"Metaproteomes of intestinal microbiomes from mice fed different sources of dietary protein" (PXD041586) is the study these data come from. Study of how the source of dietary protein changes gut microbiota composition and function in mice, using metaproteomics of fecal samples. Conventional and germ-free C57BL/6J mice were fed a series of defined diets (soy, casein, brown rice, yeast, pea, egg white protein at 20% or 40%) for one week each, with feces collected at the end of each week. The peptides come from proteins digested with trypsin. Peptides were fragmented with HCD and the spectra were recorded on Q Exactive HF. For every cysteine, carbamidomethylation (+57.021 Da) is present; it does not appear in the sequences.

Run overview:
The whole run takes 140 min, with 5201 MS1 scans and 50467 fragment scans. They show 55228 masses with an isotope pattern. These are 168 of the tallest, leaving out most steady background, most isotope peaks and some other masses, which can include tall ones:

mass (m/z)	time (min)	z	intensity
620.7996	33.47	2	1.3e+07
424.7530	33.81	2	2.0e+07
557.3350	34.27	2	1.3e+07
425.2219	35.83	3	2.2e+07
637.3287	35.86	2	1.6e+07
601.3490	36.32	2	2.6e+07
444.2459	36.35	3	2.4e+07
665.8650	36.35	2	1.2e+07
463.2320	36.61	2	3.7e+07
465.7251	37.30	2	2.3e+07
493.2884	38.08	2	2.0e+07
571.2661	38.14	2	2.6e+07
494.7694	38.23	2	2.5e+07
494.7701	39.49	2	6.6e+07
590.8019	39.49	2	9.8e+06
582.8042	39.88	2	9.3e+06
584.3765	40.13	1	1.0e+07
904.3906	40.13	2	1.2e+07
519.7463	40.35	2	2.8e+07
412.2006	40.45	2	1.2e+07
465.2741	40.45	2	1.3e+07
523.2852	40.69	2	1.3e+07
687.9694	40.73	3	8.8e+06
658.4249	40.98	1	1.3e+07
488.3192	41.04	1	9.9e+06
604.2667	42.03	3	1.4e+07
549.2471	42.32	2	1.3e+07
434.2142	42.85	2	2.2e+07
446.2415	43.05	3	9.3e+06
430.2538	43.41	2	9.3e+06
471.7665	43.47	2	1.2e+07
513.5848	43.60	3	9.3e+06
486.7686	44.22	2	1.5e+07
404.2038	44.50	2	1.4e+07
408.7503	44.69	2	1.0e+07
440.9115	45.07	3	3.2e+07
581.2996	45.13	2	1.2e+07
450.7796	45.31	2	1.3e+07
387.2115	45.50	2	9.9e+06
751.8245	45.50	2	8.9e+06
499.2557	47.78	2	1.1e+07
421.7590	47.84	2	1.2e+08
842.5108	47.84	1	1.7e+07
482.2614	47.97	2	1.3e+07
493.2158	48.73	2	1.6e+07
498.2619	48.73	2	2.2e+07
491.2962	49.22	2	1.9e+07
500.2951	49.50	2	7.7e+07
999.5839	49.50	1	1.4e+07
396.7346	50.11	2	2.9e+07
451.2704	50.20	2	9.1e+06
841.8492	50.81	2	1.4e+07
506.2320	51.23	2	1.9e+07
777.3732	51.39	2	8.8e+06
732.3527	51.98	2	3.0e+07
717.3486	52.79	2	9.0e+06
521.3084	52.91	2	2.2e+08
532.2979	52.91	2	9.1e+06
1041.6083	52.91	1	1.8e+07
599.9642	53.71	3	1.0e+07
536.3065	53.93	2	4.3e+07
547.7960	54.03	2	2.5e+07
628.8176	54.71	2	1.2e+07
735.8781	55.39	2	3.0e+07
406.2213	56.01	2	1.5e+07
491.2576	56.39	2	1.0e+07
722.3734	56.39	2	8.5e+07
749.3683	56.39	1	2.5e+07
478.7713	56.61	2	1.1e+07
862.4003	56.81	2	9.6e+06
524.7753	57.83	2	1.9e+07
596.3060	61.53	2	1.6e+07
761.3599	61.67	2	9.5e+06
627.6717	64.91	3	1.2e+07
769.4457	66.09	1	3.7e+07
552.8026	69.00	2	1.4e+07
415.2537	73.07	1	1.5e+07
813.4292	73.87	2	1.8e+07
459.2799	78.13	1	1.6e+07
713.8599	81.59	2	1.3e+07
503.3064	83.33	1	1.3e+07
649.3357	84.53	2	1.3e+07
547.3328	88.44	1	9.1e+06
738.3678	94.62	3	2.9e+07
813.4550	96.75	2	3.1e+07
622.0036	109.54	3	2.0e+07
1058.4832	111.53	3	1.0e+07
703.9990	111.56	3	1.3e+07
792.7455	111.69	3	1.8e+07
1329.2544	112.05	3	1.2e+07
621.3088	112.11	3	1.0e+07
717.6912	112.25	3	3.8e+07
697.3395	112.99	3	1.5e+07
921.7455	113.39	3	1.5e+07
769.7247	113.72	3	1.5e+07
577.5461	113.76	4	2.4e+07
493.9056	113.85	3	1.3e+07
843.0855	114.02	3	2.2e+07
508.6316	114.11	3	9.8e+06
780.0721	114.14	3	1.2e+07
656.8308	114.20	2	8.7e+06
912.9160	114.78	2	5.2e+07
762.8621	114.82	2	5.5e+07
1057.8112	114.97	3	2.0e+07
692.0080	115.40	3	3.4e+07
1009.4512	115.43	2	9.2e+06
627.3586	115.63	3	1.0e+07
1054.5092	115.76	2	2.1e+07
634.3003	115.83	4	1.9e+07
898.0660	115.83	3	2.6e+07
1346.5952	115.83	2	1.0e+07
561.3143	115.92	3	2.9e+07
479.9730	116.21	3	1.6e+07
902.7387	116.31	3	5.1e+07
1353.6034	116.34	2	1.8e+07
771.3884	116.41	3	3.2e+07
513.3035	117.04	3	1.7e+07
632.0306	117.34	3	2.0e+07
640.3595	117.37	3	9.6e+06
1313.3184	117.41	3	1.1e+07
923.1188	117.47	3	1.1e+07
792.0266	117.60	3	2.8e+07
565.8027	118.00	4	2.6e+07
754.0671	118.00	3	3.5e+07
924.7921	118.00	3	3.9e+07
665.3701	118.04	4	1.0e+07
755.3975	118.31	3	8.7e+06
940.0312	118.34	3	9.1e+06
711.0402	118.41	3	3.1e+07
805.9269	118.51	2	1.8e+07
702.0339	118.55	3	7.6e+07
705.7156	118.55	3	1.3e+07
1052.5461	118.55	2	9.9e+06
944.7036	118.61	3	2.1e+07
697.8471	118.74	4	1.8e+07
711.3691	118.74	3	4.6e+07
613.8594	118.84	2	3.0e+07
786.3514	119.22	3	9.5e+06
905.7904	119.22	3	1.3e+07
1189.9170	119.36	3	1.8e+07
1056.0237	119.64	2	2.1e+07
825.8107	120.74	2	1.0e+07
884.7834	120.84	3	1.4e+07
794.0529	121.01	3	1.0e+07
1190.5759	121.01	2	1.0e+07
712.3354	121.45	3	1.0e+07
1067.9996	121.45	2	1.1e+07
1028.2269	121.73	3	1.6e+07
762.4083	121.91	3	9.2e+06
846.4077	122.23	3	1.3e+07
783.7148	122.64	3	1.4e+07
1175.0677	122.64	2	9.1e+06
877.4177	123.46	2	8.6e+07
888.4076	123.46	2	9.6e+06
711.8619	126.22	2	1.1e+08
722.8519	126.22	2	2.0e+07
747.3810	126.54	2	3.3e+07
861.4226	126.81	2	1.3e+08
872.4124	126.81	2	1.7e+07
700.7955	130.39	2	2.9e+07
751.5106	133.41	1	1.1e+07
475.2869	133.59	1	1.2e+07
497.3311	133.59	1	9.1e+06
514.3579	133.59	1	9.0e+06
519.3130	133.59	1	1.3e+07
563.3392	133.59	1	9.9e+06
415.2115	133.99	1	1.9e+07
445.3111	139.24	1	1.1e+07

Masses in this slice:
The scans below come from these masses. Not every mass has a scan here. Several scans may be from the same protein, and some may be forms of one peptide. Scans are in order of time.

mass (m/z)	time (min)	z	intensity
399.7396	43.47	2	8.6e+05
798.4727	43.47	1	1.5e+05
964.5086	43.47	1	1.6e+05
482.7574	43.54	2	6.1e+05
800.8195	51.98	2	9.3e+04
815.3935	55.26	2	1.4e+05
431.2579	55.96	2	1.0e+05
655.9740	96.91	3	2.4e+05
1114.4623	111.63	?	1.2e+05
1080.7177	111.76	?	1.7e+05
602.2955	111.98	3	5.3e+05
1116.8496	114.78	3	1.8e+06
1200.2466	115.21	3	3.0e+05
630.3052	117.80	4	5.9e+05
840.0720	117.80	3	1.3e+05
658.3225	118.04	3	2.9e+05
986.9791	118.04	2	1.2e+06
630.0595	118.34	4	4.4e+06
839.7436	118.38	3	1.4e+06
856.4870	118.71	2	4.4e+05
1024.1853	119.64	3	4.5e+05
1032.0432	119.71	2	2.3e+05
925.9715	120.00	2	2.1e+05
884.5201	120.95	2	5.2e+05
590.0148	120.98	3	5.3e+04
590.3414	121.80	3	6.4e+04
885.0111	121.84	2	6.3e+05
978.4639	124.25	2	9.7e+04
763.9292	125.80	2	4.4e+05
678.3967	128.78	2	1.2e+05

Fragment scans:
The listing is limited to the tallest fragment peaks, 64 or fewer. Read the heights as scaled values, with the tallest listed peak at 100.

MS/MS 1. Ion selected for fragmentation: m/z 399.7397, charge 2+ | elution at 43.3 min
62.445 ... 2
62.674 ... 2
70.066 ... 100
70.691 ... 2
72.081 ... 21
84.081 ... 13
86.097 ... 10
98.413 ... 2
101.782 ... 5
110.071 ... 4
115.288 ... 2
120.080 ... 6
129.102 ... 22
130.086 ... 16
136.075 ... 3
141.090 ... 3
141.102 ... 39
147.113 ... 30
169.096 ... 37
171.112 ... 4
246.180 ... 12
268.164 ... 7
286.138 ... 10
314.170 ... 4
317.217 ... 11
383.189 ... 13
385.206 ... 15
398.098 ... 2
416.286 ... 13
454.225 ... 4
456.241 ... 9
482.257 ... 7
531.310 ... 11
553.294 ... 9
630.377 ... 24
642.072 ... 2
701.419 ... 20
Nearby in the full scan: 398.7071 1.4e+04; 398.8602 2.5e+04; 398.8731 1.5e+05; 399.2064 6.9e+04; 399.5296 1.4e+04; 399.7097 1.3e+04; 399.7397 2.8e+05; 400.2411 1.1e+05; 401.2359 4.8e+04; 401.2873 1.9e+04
Top candidate: PAVDVAVK [confident, 99%]
Explained peaks:
| m/z | ion |
|---|---|
| 70.07 | Imm-P |
| 141.10 | a2 |
| 169.10 | b2 |
| 147.11 | y1 |
| 630.38 | y6 |
| 129.10 | y1-H2O |
| 72.08 | Imm-V |
| 701.42 | y7 |
| 130.09 | y1-NH3 |
| 385.21 | internal-AVDV |
| 84.08 | Imm-K-NH3 |
| 416.29 | y4 |
| 383.19 | b4 |
| 246.18 | y2 |
| 317.22 | y3 |
| 531.31 | y5 |
| 286.14 | internal-AVD |
| 553.29 | b6 |
| 268.16 | b3 |
| 482.26 | b5 |
| 314.17 | internal-VDV |
| 171.11 | internal-AV |

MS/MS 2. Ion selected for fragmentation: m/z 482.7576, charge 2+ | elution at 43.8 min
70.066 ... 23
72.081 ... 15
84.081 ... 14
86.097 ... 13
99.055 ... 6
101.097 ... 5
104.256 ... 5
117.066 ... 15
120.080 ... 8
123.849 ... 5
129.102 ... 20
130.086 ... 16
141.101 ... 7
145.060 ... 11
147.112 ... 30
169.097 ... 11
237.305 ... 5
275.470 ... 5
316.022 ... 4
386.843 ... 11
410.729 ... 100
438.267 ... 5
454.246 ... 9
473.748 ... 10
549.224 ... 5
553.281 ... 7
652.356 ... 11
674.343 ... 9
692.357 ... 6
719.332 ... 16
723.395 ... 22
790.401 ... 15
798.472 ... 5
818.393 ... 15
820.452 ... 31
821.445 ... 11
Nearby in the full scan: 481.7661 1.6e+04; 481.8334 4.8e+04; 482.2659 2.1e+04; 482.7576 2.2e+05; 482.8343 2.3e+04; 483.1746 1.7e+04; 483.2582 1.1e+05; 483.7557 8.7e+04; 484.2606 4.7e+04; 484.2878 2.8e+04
Relative to scan 1, this peptide measures about 166.04 Da heavier. Recurring here: scan 1's y1. Moved by the same mass: scan 1's b4 to 549.22 (b6 here), b6 to 719.33 (b8 here).
Top candidate: GSPAVDVAVK with a sodium ion in place of a proton (+21.982 Da) (unlocalised) [fairly confident, 90%]
Explained peaks:
| m/z | ion |
|---|---|
| 410.73 | y8^2 |
| 820.45 | y8 |
| 147.11 | y1 |
| 70.07 | Imm-P |
| 723.40 | y7 |
| 129.10 | y1-H2O |
| 719.33 | b8 |
| 130.09 | y1-NH3 |
| 790.40 | a9 |
| 818.39 | b9 |
| 72.08 | Imm-V |
| 117.07 | a2 |
| 84.08 | Imm-K-NH3 |
| 652.36 | y6 |
| 145.06 | b2 |
| 169.10 | internal-PA |
| 473.75 | precursor-H2O^2 |
| 454.25 | y9^2 |
| 141.10 | internal-PA-CO |
| 549.22 | b6 |

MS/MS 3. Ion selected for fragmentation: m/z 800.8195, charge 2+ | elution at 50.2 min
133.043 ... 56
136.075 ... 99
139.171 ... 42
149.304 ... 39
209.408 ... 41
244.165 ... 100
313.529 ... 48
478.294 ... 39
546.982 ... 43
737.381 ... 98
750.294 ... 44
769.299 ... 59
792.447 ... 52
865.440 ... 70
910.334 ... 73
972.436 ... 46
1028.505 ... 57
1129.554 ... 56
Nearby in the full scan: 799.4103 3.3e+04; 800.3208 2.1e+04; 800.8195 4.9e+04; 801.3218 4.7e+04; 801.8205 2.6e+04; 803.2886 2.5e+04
Top candidate: no reliable match

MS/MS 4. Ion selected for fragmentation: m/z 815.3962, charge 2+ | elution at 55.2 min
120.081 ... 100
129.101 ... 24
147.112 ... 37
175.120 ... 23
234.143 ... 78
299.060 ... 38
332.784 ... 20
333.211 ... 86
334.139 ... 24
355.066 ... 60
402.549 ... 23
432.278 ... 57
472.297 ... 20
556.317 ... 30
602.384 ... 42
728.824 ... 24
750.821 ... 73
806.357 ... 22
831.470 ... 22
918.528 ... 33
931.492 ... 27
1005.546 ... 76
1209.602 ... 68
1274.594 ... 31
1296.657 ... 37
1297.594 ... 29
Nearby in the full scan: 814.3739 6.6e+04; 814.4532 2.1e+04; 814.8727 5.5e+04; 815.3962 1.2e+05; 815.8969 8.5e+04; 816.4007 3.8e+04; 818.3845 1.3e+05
Top candidate: ADFSGM[Oxidation]SSTQGLVVSK [confident, 99%]
Explained peaks:
| m/z | ion |
|---|---|
| 120.08 | Imm-F |
| 333.21 | y3 |
| 234.14 | y2 |
| 1005.55 | y10 |
| 1209.60 | y12 |
| 432.28 | y4 |
| 602.38 | y6 |
| 147.11 | y1 |
| 1296.66 | y13 |
| 918.53 | y9 |
| 129.10 | y1-H2O |
| 334.14 | b3 |

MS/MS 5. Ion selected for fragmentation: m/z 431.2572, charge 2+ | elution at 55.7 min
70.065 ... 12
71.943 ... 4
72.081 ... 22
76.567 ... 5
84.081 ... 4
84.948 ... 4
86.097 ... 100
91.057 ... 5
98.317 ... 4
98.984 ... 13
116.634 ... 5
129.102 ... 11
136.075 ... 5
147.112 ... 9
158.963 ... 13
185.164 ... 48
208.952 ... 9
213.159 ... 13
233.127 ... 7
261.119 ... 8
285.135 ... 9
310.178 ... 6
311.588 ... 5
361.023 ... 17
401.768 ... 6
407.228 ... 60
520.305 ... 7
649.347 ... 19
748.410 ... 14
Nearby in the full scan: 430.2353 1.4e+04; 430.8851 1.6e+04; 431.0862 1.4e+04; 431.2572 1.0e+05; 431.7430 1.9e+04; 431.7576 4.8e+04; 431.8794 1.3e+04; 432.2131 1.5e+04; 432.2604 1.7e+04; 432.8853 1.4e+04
Top candidate: IVEIPYK [fairly confident, 95%]
Explained peaks:
| m/z | ion |
|---|---|
| 86.10 | Imm-L/I |
| 407.23 | y3 |
| 185.16 | a2 |
| 72.08 | Imm-V |
| 649.35 | y5 |
| 748.41 | y6 |
| 213.16 | b2 |
| 70.07 | Imm-P |
| 129.10 | y1-H2O |
| 147.11 | y1 |
| 261.12 | internal-PY |
| 520.31 | y4 |
| 233.13 | internal-PY-CO |
| 310.18 | y2 |
| 136.08 | Imm-Y |
| 84.08 | Imm-K-NH3 |

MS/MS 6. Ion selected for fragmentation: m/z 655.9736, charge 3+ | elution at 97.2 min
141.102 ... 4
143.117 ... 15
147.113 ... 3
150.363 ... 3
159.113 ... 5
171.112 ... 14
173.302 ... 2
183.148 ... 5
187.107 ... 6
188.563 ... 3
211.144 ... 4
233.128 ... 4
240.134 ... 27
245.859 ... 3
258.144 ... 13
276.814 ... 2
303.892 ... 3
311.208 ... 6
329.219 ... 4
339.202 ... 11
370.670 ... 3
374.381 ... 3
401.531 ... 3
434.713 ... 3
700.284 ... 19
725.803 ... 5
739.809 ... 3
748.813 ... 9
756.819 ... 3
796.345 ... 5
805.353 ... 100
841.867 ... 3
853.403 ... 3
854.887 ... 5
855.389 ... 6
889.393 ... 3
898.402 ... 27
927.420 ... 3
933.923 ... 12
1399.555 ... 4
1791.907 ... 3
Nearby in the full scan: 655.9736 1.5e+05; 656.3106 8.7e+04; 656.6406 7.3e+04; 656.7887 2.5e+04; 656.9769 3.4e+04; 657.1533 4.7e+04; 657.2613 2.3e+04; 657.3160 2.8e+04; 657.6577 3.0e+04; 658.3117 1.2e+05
Top candidate: no reliable match

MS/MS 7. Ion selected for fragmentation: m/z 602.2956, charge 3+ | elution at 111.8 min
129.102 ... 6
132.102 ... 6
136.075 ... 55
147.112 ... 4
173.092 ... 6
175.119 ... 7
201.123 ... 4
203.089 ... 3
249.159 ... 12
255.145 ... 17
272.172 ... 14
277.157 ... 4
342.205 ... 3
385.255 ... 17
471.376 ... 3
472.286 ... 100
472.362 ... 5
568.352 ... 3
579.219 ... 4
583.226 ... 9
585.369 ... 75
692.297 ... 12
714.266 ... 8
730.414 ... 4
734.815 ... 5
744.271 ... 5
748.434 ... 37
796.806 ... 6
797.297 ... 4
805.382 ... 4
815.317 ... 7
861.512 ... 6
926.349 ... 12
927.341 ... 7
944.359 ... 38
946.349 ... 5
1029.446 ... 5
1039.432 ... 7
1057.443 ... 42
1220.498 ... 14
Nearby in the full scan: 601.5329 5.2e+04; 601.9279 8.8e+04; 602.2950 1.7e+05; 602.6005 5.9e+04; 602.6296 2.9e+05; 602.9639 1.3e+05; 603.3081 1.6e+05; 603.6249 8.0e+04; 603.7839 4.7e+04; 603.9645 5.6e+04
Top candidate: AENMHMTELYLSLPR [confident, 99%]
Explained peaks:
| m/z | ion |
|---|---|
| 472.29 | y4 |
| 585.37 | y5 |
| 136.08 | Imm-Y |
| 1057.44 | b9 |
| 944.36 | b8 |
| 748.43 | y6 |
| 255.15 | y2-NH3 |
| 385.26 | y3 |
| 1220.50 | b10 |
| 272.17 | y2 |
| 926.35 | b8-H2O |
| 583.23 | b5 |
| 714.27 | b6 |
| 175.12 | y1 |
| 1039.43 | b9-H2O |
| 815.32 | b7 |
| 927.34 | b8-NH3 |
| 173.09 | a2 |
| 861.51 | y7 |
| 1029.45 | a9 |
| 797.30 | b7-H2O |
| 730.41 | y6-H2O |
| 201.12 | internal-LS |
| 568.35 | y5-NH3 |

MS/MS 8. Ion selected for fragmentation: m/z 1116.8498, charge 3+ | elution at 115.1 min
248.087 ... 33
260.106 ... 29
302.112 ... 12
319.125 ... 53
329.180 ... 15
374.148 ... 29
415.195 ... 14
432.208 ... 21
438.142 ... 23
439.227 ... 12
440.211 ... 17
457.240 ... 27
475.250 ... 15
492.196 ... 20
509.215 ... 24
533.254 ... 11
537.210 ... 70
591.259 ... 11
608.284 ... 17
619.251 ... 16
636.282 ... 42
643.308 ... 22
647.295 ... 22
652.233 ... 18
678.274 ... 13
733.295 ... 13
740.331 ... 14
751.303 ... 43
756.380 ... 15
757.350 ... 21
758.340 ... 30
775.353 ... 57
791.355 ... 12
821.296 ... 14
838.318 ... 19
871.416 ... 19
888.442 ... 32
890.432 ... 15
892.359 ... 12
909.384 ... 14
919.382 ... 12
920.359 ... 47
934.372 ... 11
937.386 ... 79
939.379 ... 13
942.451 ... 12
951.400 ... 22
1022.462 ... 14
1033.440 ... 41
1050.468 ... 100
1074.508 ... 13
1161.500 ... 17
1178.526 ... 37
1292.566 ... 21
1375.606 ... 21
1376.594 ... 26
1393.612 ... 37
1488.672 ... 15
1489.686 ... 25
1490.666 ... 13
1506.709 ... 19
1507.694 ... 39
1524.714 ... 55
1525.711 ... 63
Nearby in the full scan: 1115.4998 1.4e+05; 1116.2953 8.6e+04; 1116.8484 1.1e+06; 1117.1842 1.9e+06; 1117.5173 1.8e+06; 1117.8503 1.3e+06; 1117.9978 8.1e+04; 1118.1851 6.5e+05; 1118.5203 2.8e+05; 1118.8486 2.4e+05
Top candidate: unknown

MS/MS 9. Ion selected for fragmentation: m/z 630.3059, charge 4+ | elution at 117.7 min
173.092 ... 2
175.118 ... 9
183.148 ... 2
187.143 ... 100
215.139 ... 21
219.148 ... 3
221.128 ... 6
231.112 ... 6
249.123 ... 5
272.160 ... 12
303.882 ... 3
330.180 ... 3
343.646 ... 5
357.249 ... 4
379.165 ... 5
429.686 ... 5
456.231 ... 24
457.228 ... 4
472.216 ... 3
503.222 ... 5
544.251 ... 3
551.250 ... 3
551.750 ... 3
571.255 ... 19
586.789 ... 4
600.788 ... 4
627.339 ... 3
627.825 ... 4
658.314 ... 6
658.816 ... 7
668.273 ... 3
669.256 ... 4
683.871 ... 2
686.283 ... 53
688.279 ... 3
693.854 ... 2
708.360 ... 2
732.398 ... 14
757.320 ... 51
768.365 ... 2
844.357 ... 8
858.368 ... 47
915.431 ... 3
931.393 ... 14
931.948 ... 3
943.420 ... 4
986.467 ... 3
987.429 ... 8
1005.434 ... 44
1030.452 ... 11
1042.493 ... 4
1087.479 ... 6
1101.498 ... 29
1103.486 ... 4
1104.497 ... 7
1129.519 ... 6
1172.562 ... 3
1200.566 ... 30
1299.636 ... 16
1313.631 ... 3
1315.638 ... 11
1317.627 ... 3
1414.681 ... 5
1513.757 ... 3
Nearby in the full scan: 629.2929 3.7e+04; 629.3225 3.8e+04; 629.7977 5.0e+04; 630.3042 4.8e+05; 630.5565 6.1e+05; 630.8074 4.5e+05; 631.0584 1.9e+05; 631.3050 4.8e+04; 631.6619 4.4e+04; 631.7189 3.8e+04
Top candidate: TLGISPFHEFADVVFTAN[Deamidated]DSGHR [confident, 99%]
Explained peaks:
| m/z | ion |
|---|---|
| 187.14 | a2 |
| 686.28 | y6 |
| 757.32 | y7 |
| 858.37 | y8 |
| 1005.43 | y9 |
| 1200.57 | y22-NH3^2 |
| 456.23 | y4 |
| 215.14 | b2 |
| 571.26 | y5 |
| 272.16 | b3 |
| 1315.64 | b12 |
| 175.12 | y1 |
| 987.43 | y9-H2O |
| 1104.50 | y10 |
| 658.82 | b12^2 isotope |
| 231.11 | internal-FT-H2O |
| 221.13 | internal-FT-CO |
| 1087.48 | y10-NH3 |
| 658.31 | b12^2 |
| 379.17 | y7^2 |
| 1414.68 | b13 |
| 249.12 | internal-FT |
| 503.22 | y9^2 |
| 429.69 | y8^2 |
| 343.65 | y6^2 |
| 669.26 | y6-NH3 |
| 1513.76 | b14 |
| 1172.56 | b22^2 |
| 544.25 | y10-NH3^2 |
| 668.27 | y6-H2O |
| 173.09 | internal-TA |

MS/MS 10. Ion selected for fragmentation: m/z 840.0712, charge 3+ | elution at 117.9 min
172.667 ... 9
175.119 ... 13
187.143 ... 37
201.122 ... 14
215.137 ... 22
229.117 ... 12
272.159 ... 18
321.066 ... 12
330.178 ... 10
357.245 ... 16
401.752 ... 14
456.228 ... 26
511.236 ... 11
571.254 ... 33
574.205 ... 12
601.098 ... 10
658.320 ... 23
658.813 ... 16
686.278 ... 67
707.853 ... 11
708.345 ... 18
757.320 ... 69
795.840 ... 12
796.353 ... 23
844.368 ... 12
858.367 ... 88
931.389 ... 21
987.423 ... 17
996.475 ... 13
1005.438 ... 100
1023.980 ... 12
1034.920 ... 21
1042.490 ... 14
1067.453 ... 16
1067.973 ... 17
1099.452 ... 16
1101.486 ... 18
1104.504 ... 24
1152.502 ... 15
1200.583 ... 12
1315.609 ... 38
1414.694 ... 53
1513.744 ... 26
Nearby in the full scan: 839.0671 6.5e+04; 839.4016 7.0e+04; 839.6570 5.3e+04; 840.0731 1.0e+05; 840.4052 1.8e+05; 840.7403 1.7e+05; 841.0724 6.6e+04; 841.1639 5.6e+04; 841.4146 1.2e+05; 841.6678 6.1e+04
The same neutral mass as scan 9, at another charge and at about the same time. The peaks in common include that scan's y1, y4, y5, y6, y7, y8, y9 and y10.
Top candidate: TLGISPFHEFADVVFTAN[Deamidated]DSGHR [confident, 99%]
Explained peaks:
| m/z | ion |
|---|---|
| 1005.44 | y9 |
| 858.37 | y8 |
| 757.32 | y7 |
| 686.28 | y6 |
| 1414.69 | b13 |
| 1315.61 | b12 |
| 187.14 | a2 |
| 571.25 | y5 |
| 456.23 | y4 |
| 1513.74 | b14 |
| 1104.50 | y10 |
| 658.32 | b12^2 |
| 215.14 | b2 |
| 272.16 | b3 |
| 987.42 | y9-H2O |
| 201.12 | internal-IS |
| 175.12 | y1 |
| 1023.98 | y18^2 |
| 1200.58 | b11 |
| 707.85 | b13^2 |

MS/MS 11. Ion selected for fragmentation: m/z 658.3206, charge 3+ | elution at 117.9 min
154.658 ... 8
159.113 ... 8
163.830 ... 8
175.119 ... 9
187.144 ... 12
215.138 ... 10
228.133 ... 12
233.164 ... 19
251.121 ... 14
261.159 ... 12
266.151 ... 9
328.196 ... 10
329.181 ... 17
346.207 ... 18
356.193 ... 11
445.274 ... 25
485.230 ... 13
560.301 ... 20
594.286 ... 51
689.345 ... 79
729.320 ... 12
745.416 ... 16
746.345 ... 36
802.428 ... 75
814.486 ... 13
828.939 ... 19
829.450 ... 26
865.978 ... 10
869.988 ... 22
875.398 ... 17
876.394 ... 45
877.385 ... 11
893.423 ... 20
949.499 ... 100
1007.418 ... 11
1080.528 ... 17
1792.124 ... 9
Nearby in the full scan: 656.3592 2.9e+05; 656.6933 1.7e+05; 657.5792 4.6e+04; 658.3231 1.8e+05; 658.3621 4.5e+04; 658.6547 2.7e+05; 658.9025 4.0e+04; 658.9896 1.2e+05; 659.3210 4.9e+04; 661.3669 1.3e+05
Top candidate: QNIEFNFMFLEDVQAK [confident, 99%]
Explained peaks:
| m/z | ion |
|---|---|
| 949.50 | y8 |
| 689.35 | y6 |
| 802.43 | y7 |
| 876.39 | b7-NH3 |
| 746.35 | b6 |
| 445.27 | y4 |
| 560.30 | y5 |
| 893.42 | b7 |
| 233.16 | internal-FL-CO |
| 346.21 | y3 |
| 329.18 | y3-NH3 |
| 1080.53 | y9 |
| 875.40 | b7-H2O |
| 485.23 | b4 |
| 228.13 | internal-NI |
| 261.16 | internal-FL |
| 729.32 | b6-NH3 |
| 356.19 | b3 |
| 1007.42 | b8-NH3 |
| 328.20 | a3 |

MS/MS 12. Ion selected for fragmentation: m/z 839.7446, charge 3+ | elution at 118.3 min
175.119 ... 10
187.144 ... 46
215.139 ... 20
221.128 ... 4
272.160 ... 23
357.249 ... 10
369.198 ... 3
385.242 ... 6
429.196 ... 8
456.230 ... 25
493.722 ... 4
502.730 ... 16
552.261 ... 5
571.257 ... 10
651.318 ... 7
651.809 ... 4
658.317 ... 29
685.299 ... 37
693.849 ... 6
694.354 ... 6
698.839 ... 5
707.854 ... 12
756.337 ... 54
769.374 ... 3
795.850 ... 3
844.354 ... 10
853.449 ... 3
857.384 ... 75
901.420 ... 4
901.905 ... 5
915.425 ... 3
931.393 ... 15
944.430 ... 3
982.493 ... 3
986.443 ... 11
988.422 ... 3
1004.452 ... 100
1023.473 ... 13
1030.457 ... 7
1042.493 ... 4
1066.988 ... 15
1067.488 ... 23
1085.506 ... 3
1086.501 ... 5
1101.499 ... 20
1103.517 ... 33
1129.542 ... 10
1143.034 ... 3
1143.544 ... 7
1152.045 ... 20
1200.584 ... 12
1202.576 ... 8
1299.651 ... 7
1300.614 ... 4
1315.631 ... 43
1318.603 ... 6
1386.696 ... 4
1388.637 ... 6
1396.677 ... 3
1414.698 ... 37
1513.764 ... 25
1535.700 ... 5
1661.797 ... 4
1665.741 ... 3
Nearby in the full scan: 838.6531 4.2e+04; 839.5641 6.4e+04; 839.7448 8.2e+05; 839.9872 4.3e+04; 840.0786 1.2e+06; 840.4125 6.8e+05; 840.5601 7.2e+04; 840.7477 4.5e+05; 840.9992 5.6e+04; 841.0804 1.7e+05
Compared with scan 10, this peptide measures about 0.98 Da lighter. The peaks in common include scan 10's b12, b12^2, b13, b13^2, b14, y1, y4 and y5. Moved by the same mass: that scan's y6 to 685.30, y7 to 756.34, y8 to 857.38, y9 to 1004.45, y10 to 1103.52.
Top candidate: TLGISPFHEFADVVFTANDSGHR [confident, 99%]
Explained peaks:
| m/z | ion |
|---|---|
| 1004.45 | y9 |
| 857.38 | y8 |
| 756.34 | y7 |
| 187.14 | a2 |
| 1315.63 | b12 |
| 685.30 | y6 |
| 1414.70 | b13 |
| 1103.52 | y10 |
| 658.32 | b12^2 |
| 456.23 | y4 |
| 1513.76 | b14 |
| 1067.49 | y19^2 isotope |
| 272.16 | b3 |
| 1152.05 | y21^2 |
| 215.14 | b2 |
| 502.73 | y9^2 |
| 1066.99 | y19^2 |
| 1023.47 | y18^2 |
| 707.85 | b13^2 |
| 986.44 | y9-H2O |
| 571.26 | y5 |
| 175.12 | y1 |
| 357.25 | a4 |
| 1202.58 | y11 |
| 429.20 | y8^2 |
| 1143.54 | y21-H2O^2 isotope |
| 385.24 | b4 |
| 1388.64 | y13 |
| 698.84 | b13-H2O^2 |
| 552.26 | y10^2 |
| 1086.50 | y10-NH3 |
| 1386.70 | a13 |
| 901.42 | y16^2 |
| 493.72 | y9-H2O^2 |
| 982.49 | b9 |
| 1143.03 | y21-H2O^2 |
| 1085.51 | y10-H2O |
| 1396.68 | b13-H2O |
| 853.45 | b8 |
| 369.20 | y3 |

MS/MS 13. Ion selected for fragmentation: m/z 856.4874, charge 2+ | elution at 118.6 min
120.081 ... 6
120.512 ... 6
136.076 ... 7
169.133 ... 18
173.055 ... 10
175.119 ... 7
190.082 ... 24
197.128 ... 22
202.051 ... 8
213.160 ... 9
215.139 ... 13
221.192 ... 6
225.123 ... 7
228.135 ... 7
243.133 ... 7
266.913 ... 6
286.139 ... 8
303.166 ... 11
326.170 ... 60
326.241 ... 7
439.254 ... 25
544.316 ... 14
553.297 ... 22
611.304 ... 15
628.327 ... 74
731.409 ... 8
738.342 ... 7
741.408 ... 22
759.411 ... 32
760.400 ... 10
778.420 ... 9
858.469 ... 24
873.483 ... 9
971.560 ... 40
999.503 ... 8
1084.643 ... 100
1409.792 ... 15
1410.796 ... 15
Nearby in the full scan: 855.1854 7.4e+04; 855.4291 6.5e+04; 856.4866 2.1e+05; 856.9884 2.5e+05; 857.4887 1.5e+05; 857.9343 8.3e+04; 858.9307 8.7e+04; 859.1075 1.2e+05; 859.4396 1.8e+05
Top candidate: GKELSMIVLLPVEING [fairly confident, 90%]
Explained peaks:
| m/z | ion |
|---|---|
| 1084.64 | b10 |
| 628.33 | y6 |
| 326.17 | internal-PVE |
| 971.56 | b9 |
| 759.41 | b7 |
| 439.25 | internal-LPVE |
| 858.47 | b8 |
| 190.08 | y2 |
| 197.13 | internal-PV |
| 553.30 | internal-PVEIN |
| 741.41 | y7 |
| 169.13 | internal-PV-CO |
| 611.30 | y6-NH3 |
| 1410.80 | b13 isotope |
| 1409.79 | b13 |
| 215.14 | internal-EL-CO |
| 303.17 | y3 |
| 173.06 | y2-NH3 |
| 213.16 | internal-IV |
| 731.41 | a7 |
| 286.14 | y3-NH3 |
| 228.14 | internal-IN |
| 225.12 | internal-EL-H2O |
| 243.13 | internal-EL |
| 326.24 | internal-IVL |

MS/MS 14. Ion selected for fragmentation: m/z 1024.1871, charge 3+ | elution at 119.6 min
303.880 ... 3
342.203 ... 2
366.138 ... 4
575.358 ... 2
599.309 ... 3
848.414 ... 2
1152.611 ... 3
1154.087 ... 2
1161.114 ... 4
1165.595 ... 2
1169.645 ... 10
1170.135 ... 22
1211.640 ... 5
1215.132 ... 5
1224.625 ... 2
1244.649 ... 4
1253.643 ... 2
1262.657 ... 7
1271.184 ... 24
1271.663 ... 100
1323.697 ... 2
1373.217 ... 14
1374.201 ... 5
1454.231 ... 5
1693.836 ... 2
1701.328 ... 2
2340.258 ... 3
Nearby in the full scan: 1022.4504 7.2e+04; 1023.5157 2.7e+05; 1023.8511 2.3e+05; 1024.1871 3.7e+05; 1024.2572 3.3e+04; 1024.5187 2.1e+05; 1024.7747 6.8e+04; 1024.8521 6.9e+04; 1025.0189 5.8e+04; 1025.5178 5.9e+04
Top candidate: QWITEKEAALTNEEVGADLEQVEVLQK [tentative, 40%]
Explained peaks:
| m/z | ion |
|---|---|
| 1271.66 | b11 |
| 1262.66 | y23-H2O^2 |
| 1454.23 | b26-NH3^2 |
| 1152.61 | b10-H2O |
| 1253.64 | b11-H2O |
| 342.20 | internal-EVL |

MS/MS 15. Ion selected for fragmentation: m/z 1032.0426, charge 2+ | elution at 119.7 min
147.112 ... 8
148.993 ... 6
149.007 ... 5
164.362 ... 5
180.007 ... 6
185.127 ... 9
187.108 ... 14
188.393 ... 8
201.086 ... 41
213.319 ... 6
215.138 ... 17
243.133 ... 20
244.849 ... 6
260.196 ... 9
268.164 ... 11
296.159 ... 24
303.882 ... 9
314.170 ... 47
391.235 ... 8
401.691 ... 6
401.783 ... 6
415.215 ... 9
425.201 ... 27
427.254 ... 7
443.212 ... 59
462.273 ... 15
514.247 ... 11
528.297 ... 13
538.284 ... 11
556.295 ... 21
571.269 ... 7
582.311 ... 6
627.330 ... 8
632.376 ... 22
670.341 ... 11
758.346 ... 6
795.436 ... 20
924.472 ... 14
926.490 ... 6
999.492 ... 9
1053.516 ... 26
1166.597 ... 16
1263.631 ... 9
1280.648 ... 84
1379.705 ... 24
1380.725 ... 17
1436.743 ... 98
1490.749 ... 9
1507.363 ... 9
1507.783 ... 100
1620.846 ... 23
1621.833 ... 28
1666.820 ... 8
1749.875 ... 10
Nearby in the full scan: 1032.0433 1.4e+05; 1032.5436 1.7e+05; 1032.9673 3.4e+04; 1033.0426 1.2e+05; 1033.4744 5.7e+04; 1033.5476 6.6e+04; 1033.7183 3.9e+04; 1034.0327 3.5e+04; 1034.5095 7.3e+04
Top candidate: unidentified

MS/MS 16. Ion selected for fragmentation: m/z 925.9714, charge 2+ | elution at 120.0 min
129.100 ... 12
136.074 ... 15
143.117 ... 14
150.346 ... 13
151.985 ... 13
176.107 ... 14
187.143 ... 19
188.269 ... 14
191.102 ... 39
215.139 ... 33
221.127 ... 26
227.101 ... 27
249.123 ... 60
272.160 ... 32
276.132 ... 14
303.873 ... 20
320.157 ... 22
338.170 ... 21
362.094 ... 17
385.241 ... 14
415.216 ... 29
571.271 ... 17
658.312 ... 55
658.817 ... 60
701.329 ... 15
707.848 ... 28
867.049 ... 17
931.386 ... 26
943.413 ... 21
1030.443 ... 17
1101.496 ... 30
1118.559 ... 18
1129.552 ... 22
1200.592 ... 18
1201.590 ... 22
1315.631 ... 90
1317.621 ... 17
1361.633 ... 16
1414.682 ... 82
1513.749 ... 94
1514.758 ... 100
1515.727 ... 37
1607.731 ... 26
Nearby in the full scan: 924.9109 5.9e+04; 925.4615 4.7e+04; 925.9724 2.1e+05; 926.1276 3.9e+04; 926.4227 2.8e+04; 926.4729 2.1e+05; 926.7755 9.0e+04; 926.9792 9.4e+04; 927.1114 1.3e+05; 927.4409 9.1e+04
Relative to scan 12, the neutral mass is about 666.28 Da lighter. Shared peaks include scan 12's b2, b3, b4, b12, b12^2, b13, b13^2 and b14. Shifted by that mass: scan 12's y8 to 191.10 (y2 here), y9 to 338.17 (y3 here).
Top candidate: TLGISPFHEFADVVFTA [confident, 99%]
Explained peaks:
| m/z | ion |
|---|---|
| 1514.76 | b14 isotope |
| 1513.75 | b14 |
| 1315.63 | b12 |
| 1414.68 | b13 |
| 658.82 | b12^2 isotope |
| 249.12 | internal-FT |
| 658.31 | b12^2 |
| 191.10 | y2 |
| 215.14 | b2 |
| 272.16 | b3 |
| 707.85 | b13^2 |
| 221.13 | internal-FT-CO |
| 1129.55 | b10 |
| 1201.59 | b11 isotope |
| 320.16 | y3-H2O |
| 338.17 | y3 |
| 187.14 | a2 |
| 1200.59 | b11 |
| 1361.63 | y12-H2O |
| 385.24 | b4 |

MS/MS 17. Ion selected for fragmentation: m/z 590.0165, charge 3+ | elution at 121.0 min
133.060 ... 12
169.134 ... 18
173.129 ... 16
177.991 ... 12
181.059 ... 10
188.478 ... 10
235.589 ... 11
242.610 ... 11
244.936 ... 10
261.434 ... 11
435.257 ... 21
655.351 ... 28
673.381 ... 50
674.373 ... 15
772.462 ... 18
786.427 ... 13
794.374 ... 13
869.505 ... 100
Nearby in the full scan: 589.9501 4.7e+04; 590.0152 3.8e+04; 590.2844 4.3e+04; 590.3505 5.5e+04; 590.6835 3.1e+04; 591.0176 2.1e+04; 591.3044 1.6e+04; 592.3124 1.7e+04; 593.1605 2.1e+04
Top candidate: ELSMIVLLPVEINGLK [fairly confident, 90%]
Explained peaks:
| m/z | ion |
|---|---|
| 869.51 | y8 |
| 673.38 | y6 |
| 655.35 | b6-H2O |
| 435.26 | y8^2 |
| 772.46 | y7 |
| 786.43 | b7 |

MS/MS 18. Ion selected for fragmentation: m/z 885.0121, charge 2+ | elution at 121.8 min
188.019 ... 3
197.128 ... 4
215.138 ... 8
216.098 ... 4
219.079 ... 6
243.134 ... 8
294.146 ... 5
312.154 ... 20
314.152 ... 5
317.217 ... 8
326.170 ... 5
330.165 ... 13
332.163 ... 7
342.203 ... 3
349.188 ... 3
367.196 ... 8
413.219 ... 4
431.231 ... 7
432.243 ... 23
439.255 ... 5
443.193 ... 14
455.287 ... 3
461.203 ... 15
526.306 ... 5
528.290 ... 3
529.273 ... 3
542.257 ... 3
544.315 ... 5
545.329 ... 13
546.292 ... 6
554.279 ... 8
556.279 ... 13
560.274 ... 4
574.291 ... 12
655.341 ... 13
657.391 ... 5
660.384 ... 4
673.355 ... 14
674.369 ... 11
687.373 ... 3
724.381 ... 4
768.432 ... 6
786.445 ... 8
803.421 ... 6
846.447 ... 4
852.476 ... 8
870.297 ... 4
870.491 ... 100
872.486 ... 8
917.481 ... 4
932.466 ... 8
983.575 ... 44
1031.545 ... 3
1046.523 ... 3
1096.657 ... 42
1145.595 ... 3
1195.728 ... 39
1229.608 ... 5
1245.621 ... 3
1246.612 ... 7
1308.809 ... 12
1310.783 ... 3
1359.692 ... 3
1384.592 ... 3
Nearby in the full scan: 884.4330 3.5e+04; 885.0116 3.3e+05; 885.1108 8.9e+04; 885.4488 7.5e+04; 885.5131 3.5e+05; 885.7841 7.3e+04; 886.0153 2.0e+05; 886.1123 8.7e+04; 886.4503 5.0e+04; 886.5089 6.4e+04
Compared with scan 17, this peptide measures about 0.98 Da heavier. Shared peaks include scan 17's b7. Shifted by that mass: that scan's y6 to 674.37, y8 to 870.49.
Top candidate: ELSMIVLLPVEIN[Deamidated]GLK [confident, 99%]
Explained peaks:
| m/z | ion |
|---|---|
| 870.49 | y8 |
| 983.58 | y9 |
| 1096.66 | y10 |
| 1195.73 | y11 |
| 432.24 | y4 |
| 312.15 | b3-H2O |
| 461.20 | b4 |
| 673.36 | b6 |
| 443.19 | b4-H2O |
| 330.17 | b3 |
| 556.28 | b5-H2O |
| 545.33 | y5 |
| 655.34 | b6-H2O |
| 574.29 | b5 |
| 1308.81 | y12 |
| 674.37 | y6 |
| 852.48 | y8-H2O |
| 243.13 | b2 |
| 554.28 | internal-PVEIN[Deamidated] |
| 786.45 | b7 |
| 215.14 | a2 |
| 317.22 | y3 |
| 332.16 | internal-LSM |
| 431.23 | internal-SMIV |
| 546.29 | a5 |
| 768.43 | b7-H2O |
| 219.08 | internal-SM |
| 326.17 | internal-PVE |
| 439.26 | internal-LPVE |
| 314.15 | internal-LSM-H2O |
| 197.13 | internal-PV |
| 342.20 | internal-VEI |

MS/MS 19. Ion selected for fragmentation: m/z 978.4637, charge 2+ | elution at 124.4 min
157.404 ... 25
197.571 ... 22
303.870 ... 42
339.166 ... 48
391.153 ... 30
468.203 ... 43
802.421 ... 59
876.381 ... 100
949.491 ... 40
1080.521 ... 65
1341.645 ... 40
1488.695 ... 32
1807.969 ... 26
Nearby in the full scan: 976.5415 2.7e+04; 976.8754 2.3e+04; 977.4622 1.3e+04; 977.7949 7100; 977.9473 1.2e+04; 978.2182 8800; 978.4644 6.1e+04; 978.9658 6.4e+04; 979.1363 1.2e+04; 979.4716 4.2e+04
Against scan 11, this peptide measures about 17.03 Da lighter. Recurring here: scan 11's y7, y8 and y9. Shifted by that mass: scan 11's b3 to 339.17, b4 to 468.20, b7 to 876.38.
Top candidate: [Gln->pyro-Glu]-QNIEFNFMFLEDVQAK [fairly confident, 90%]
Explained peaks:
| m/z | ion |
|---|---|
| 876.38 | b7 |
| 1080.52 | y9 |
| 802.42 | y7 |
| 339.17 | b3 |
| 468.20 | b4 |
| 949.49 | y8 |
| 1341.65 | y11 |
| 1488.70 | y12 |

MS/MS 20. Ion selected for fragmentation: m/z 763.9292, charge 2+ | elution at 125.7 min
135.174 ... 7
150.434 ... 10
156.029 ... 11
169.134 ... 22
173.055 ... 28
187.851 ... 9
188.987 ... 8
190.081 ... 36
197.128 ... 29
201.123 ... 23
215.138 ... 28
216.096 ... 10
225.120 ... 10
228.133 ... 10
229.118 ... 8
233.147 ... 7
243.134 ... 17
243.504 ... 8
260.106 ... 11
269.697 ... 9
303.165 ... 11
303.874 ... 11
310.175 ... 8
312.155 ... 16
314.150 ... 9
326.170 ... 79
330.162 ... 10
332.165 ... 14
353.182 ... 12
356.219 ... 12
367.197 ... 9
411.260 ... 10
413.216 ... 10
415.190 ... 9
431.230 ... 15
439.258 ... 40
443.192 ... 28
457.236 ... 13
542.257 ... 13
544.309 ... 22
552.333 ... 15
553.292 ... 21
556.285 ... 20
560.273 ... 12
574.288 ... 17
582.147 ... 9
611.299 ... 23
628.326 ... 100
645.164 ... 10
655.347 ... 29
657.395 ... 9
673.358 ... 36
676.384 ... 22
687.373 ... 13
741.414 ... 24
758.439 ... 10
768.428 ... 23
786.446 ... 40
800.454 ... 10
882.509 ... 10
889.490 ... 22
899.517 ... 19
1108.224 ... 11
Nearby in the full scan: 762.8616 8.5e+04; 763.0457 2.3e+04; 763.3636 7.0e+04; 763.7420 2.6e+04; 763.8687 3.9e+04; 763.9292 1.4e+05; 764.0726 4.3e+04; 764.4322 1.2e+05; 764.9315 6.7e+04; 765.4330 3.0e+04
Against scan 13, this peptide measures about 185.12 Da lighter. Recurring here: scan 13's y2, y3, y6 and y7. Shifted by that mass: scan 13's b7 to 574.29 (b5 here), b8 to 673.36 (b6 here), b9 to 786.45 (b7 here), b10 to 899.52 (b8 here).
Top candidate: ELSMIVLLPVEING [confident, 99%]
Explained peaks:
| m/z | ion |
|---|---|
| 628.33 | y6 |
| 326.17 | internal-PVE |
| 786.45 | b7 |
| 190.08 | y2 |
| 673.36 | b6 |
| 197.13 | internal-PV |
| 655.35 | b6-H2O |
| 215.14 | a2 |
| 173.06 | y2-NH3 |
| 443.19 | b4-H2O |
| 741.41 | y7 |
| 611.30 | y6-NH3 |
| 768.43 | b7-H2O |
| 201.12 | internal-LS |
| 169.13 | internal-PV-CO |
| 556.29 | b5-H2O |
| 899.52 | b8 |
| 574.29 | b5 |
| 243.13 | b2 |
| 312.16 | b3-H2O |
| 431.23 | internal-SMIV |
| 332.17 | internal-LSM |
| 303.17 | y3 |
| 225.12 | b2-H2O |
| 330.16 | b3 |
| 228.13 | internal-IN |
| 415.19 | y4-NH3 |
| 314.15 | internal-LSM-H2O |
| 229.12 | internal-VE |

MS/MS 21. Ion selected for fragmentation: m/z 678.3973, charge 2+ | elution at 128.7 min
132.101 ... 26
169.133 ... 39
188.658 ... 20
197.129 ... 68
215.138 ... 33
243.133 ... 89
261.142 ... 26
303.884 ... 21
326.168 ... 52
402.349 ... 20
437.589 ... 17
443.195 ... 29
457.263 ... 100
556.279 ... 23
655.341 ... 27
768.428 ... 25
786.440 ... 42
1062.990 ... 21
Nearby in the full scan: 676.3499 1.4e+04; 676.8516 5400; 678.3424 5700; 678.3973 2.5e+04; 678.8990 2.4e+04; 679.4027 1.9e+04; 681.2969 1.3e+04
Relative to scan 20, the neutral mass is about 171.06 Da lighter. Recurring here: scan 20's b2 and b7. Moved by the same mass: scan 20's y3 to 132.10 (y1 here), y6 to 457.26 (y4 here).
Top candidate: ELSMIVLLPVEI [fairly confident, 90%]
Explained peaks:
| m/z | ion |
|---|---|
| 457.26 | y4 |
| 243.13 | b2 |
| 197.13 | internal-PV |
| 326.17 | internal-PVE |
| 786.44 | b7 |
| 169.13 | internal-PV-CO |
| 215.14 | a2 |
| 443.20 | b4-H2O |
| 655.34 | b6-H2O |
| 132.10 | y1 |
| 261.14 | y2 |
| 768.43 | b7-H2O |
| 556.28 | b5-H2O |

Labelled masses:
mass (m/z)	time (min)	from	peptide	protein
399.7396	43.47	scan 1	PAVDVAVK	Ttr
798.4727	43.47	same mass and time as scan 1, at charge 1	PAVDVAVK	Ttr
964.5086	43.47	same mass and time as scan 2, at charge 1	GSPAVDVAVK with a sodium ion in place of a proton (+21.982 Da); the site is not settled	Ttr
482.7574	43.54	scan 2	GSPAVDVAVK + a sodium ion in place of a proton (+21.982 Da) (site open)	Ttr
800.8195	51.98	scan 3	unknown	-
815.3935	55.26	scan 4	ADFSGM[Oxidation]SSTQGLVVSK	Scca2
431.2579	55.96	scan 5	IVEIPYK	Scca2
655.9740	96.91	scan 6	unknown	-
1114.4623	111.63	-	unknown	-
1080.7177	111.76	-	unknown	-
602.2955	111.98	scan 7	AENMHMTELYLSLPR	Scca2
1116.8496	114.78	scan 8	unknown	-
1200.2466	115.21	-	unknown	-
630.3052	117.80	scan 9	TLGISPFHEFADVVFTAN[Deamidated]DSGHR	Ttr
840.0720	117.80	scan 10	TLGISPFHEFADVVFTAN[Deamidated]DSGHR	Ttr
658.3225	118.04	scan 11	QNIEFNFMFLEDVQAK	Scca2
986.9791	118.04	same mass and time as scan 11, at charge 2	QNIEFNFMFLEDVQAK	Scca2
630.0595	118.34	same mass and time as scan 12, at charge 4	TLGISPFHEFADVVFTANDSGHR	Ttr
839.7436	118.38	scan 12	TLGISPFHEFADVVFTANDSGHR	Ttr
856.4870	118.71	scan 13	GKELSMIVLLPVEING	Scca2
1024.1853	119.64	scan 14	QWITEKEAALTNEEVGADLEQVEVLQK (only a guess)	Sptan1, if the peptide is right
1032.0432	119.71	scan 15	unknown	-
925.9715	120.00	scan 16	TLGISPFHEFADVVFTA	Ttr
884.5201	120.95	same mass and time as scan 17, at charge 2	ELSMIVLLPVEINGLK	Scca2
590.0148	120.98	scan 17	ELSMIVLLPVEINGLK	Scca2
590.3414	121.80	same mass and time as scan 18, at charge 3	ELSMIVLLPVEIN[Deamidated]GLK	Scca2
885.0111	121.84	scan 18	ELSMIVLLPVEIN[Deamidated]GLK	Scca2
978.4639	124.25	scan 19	[Gln->pyro-Glu]-QNIEFNFMFLEDVQAK	Scca2
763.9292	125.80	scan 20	ELSMIVLLPVEING	Scca2
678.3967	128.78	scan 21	ELSMIVLLPVEI	Scca2

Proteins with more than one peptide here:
- Scans 1, 2, 9, 10, 12 and 16: 4 peptides of Transthyretin (Ttr, P07309, Mus musculus). These scans cover residues 42-51 and 101-123 of its 147 residues.
- Scans 4, 5, 7, 11, 13, 17, 18, 19, 20 and 21: 8 peptides of Squamous cell carcinoma antigen 2 (Scca2, Q9Z2G2, Mus musculus). These scans cover residues 213-253, 270-284 and 311-326 of its 388 residues.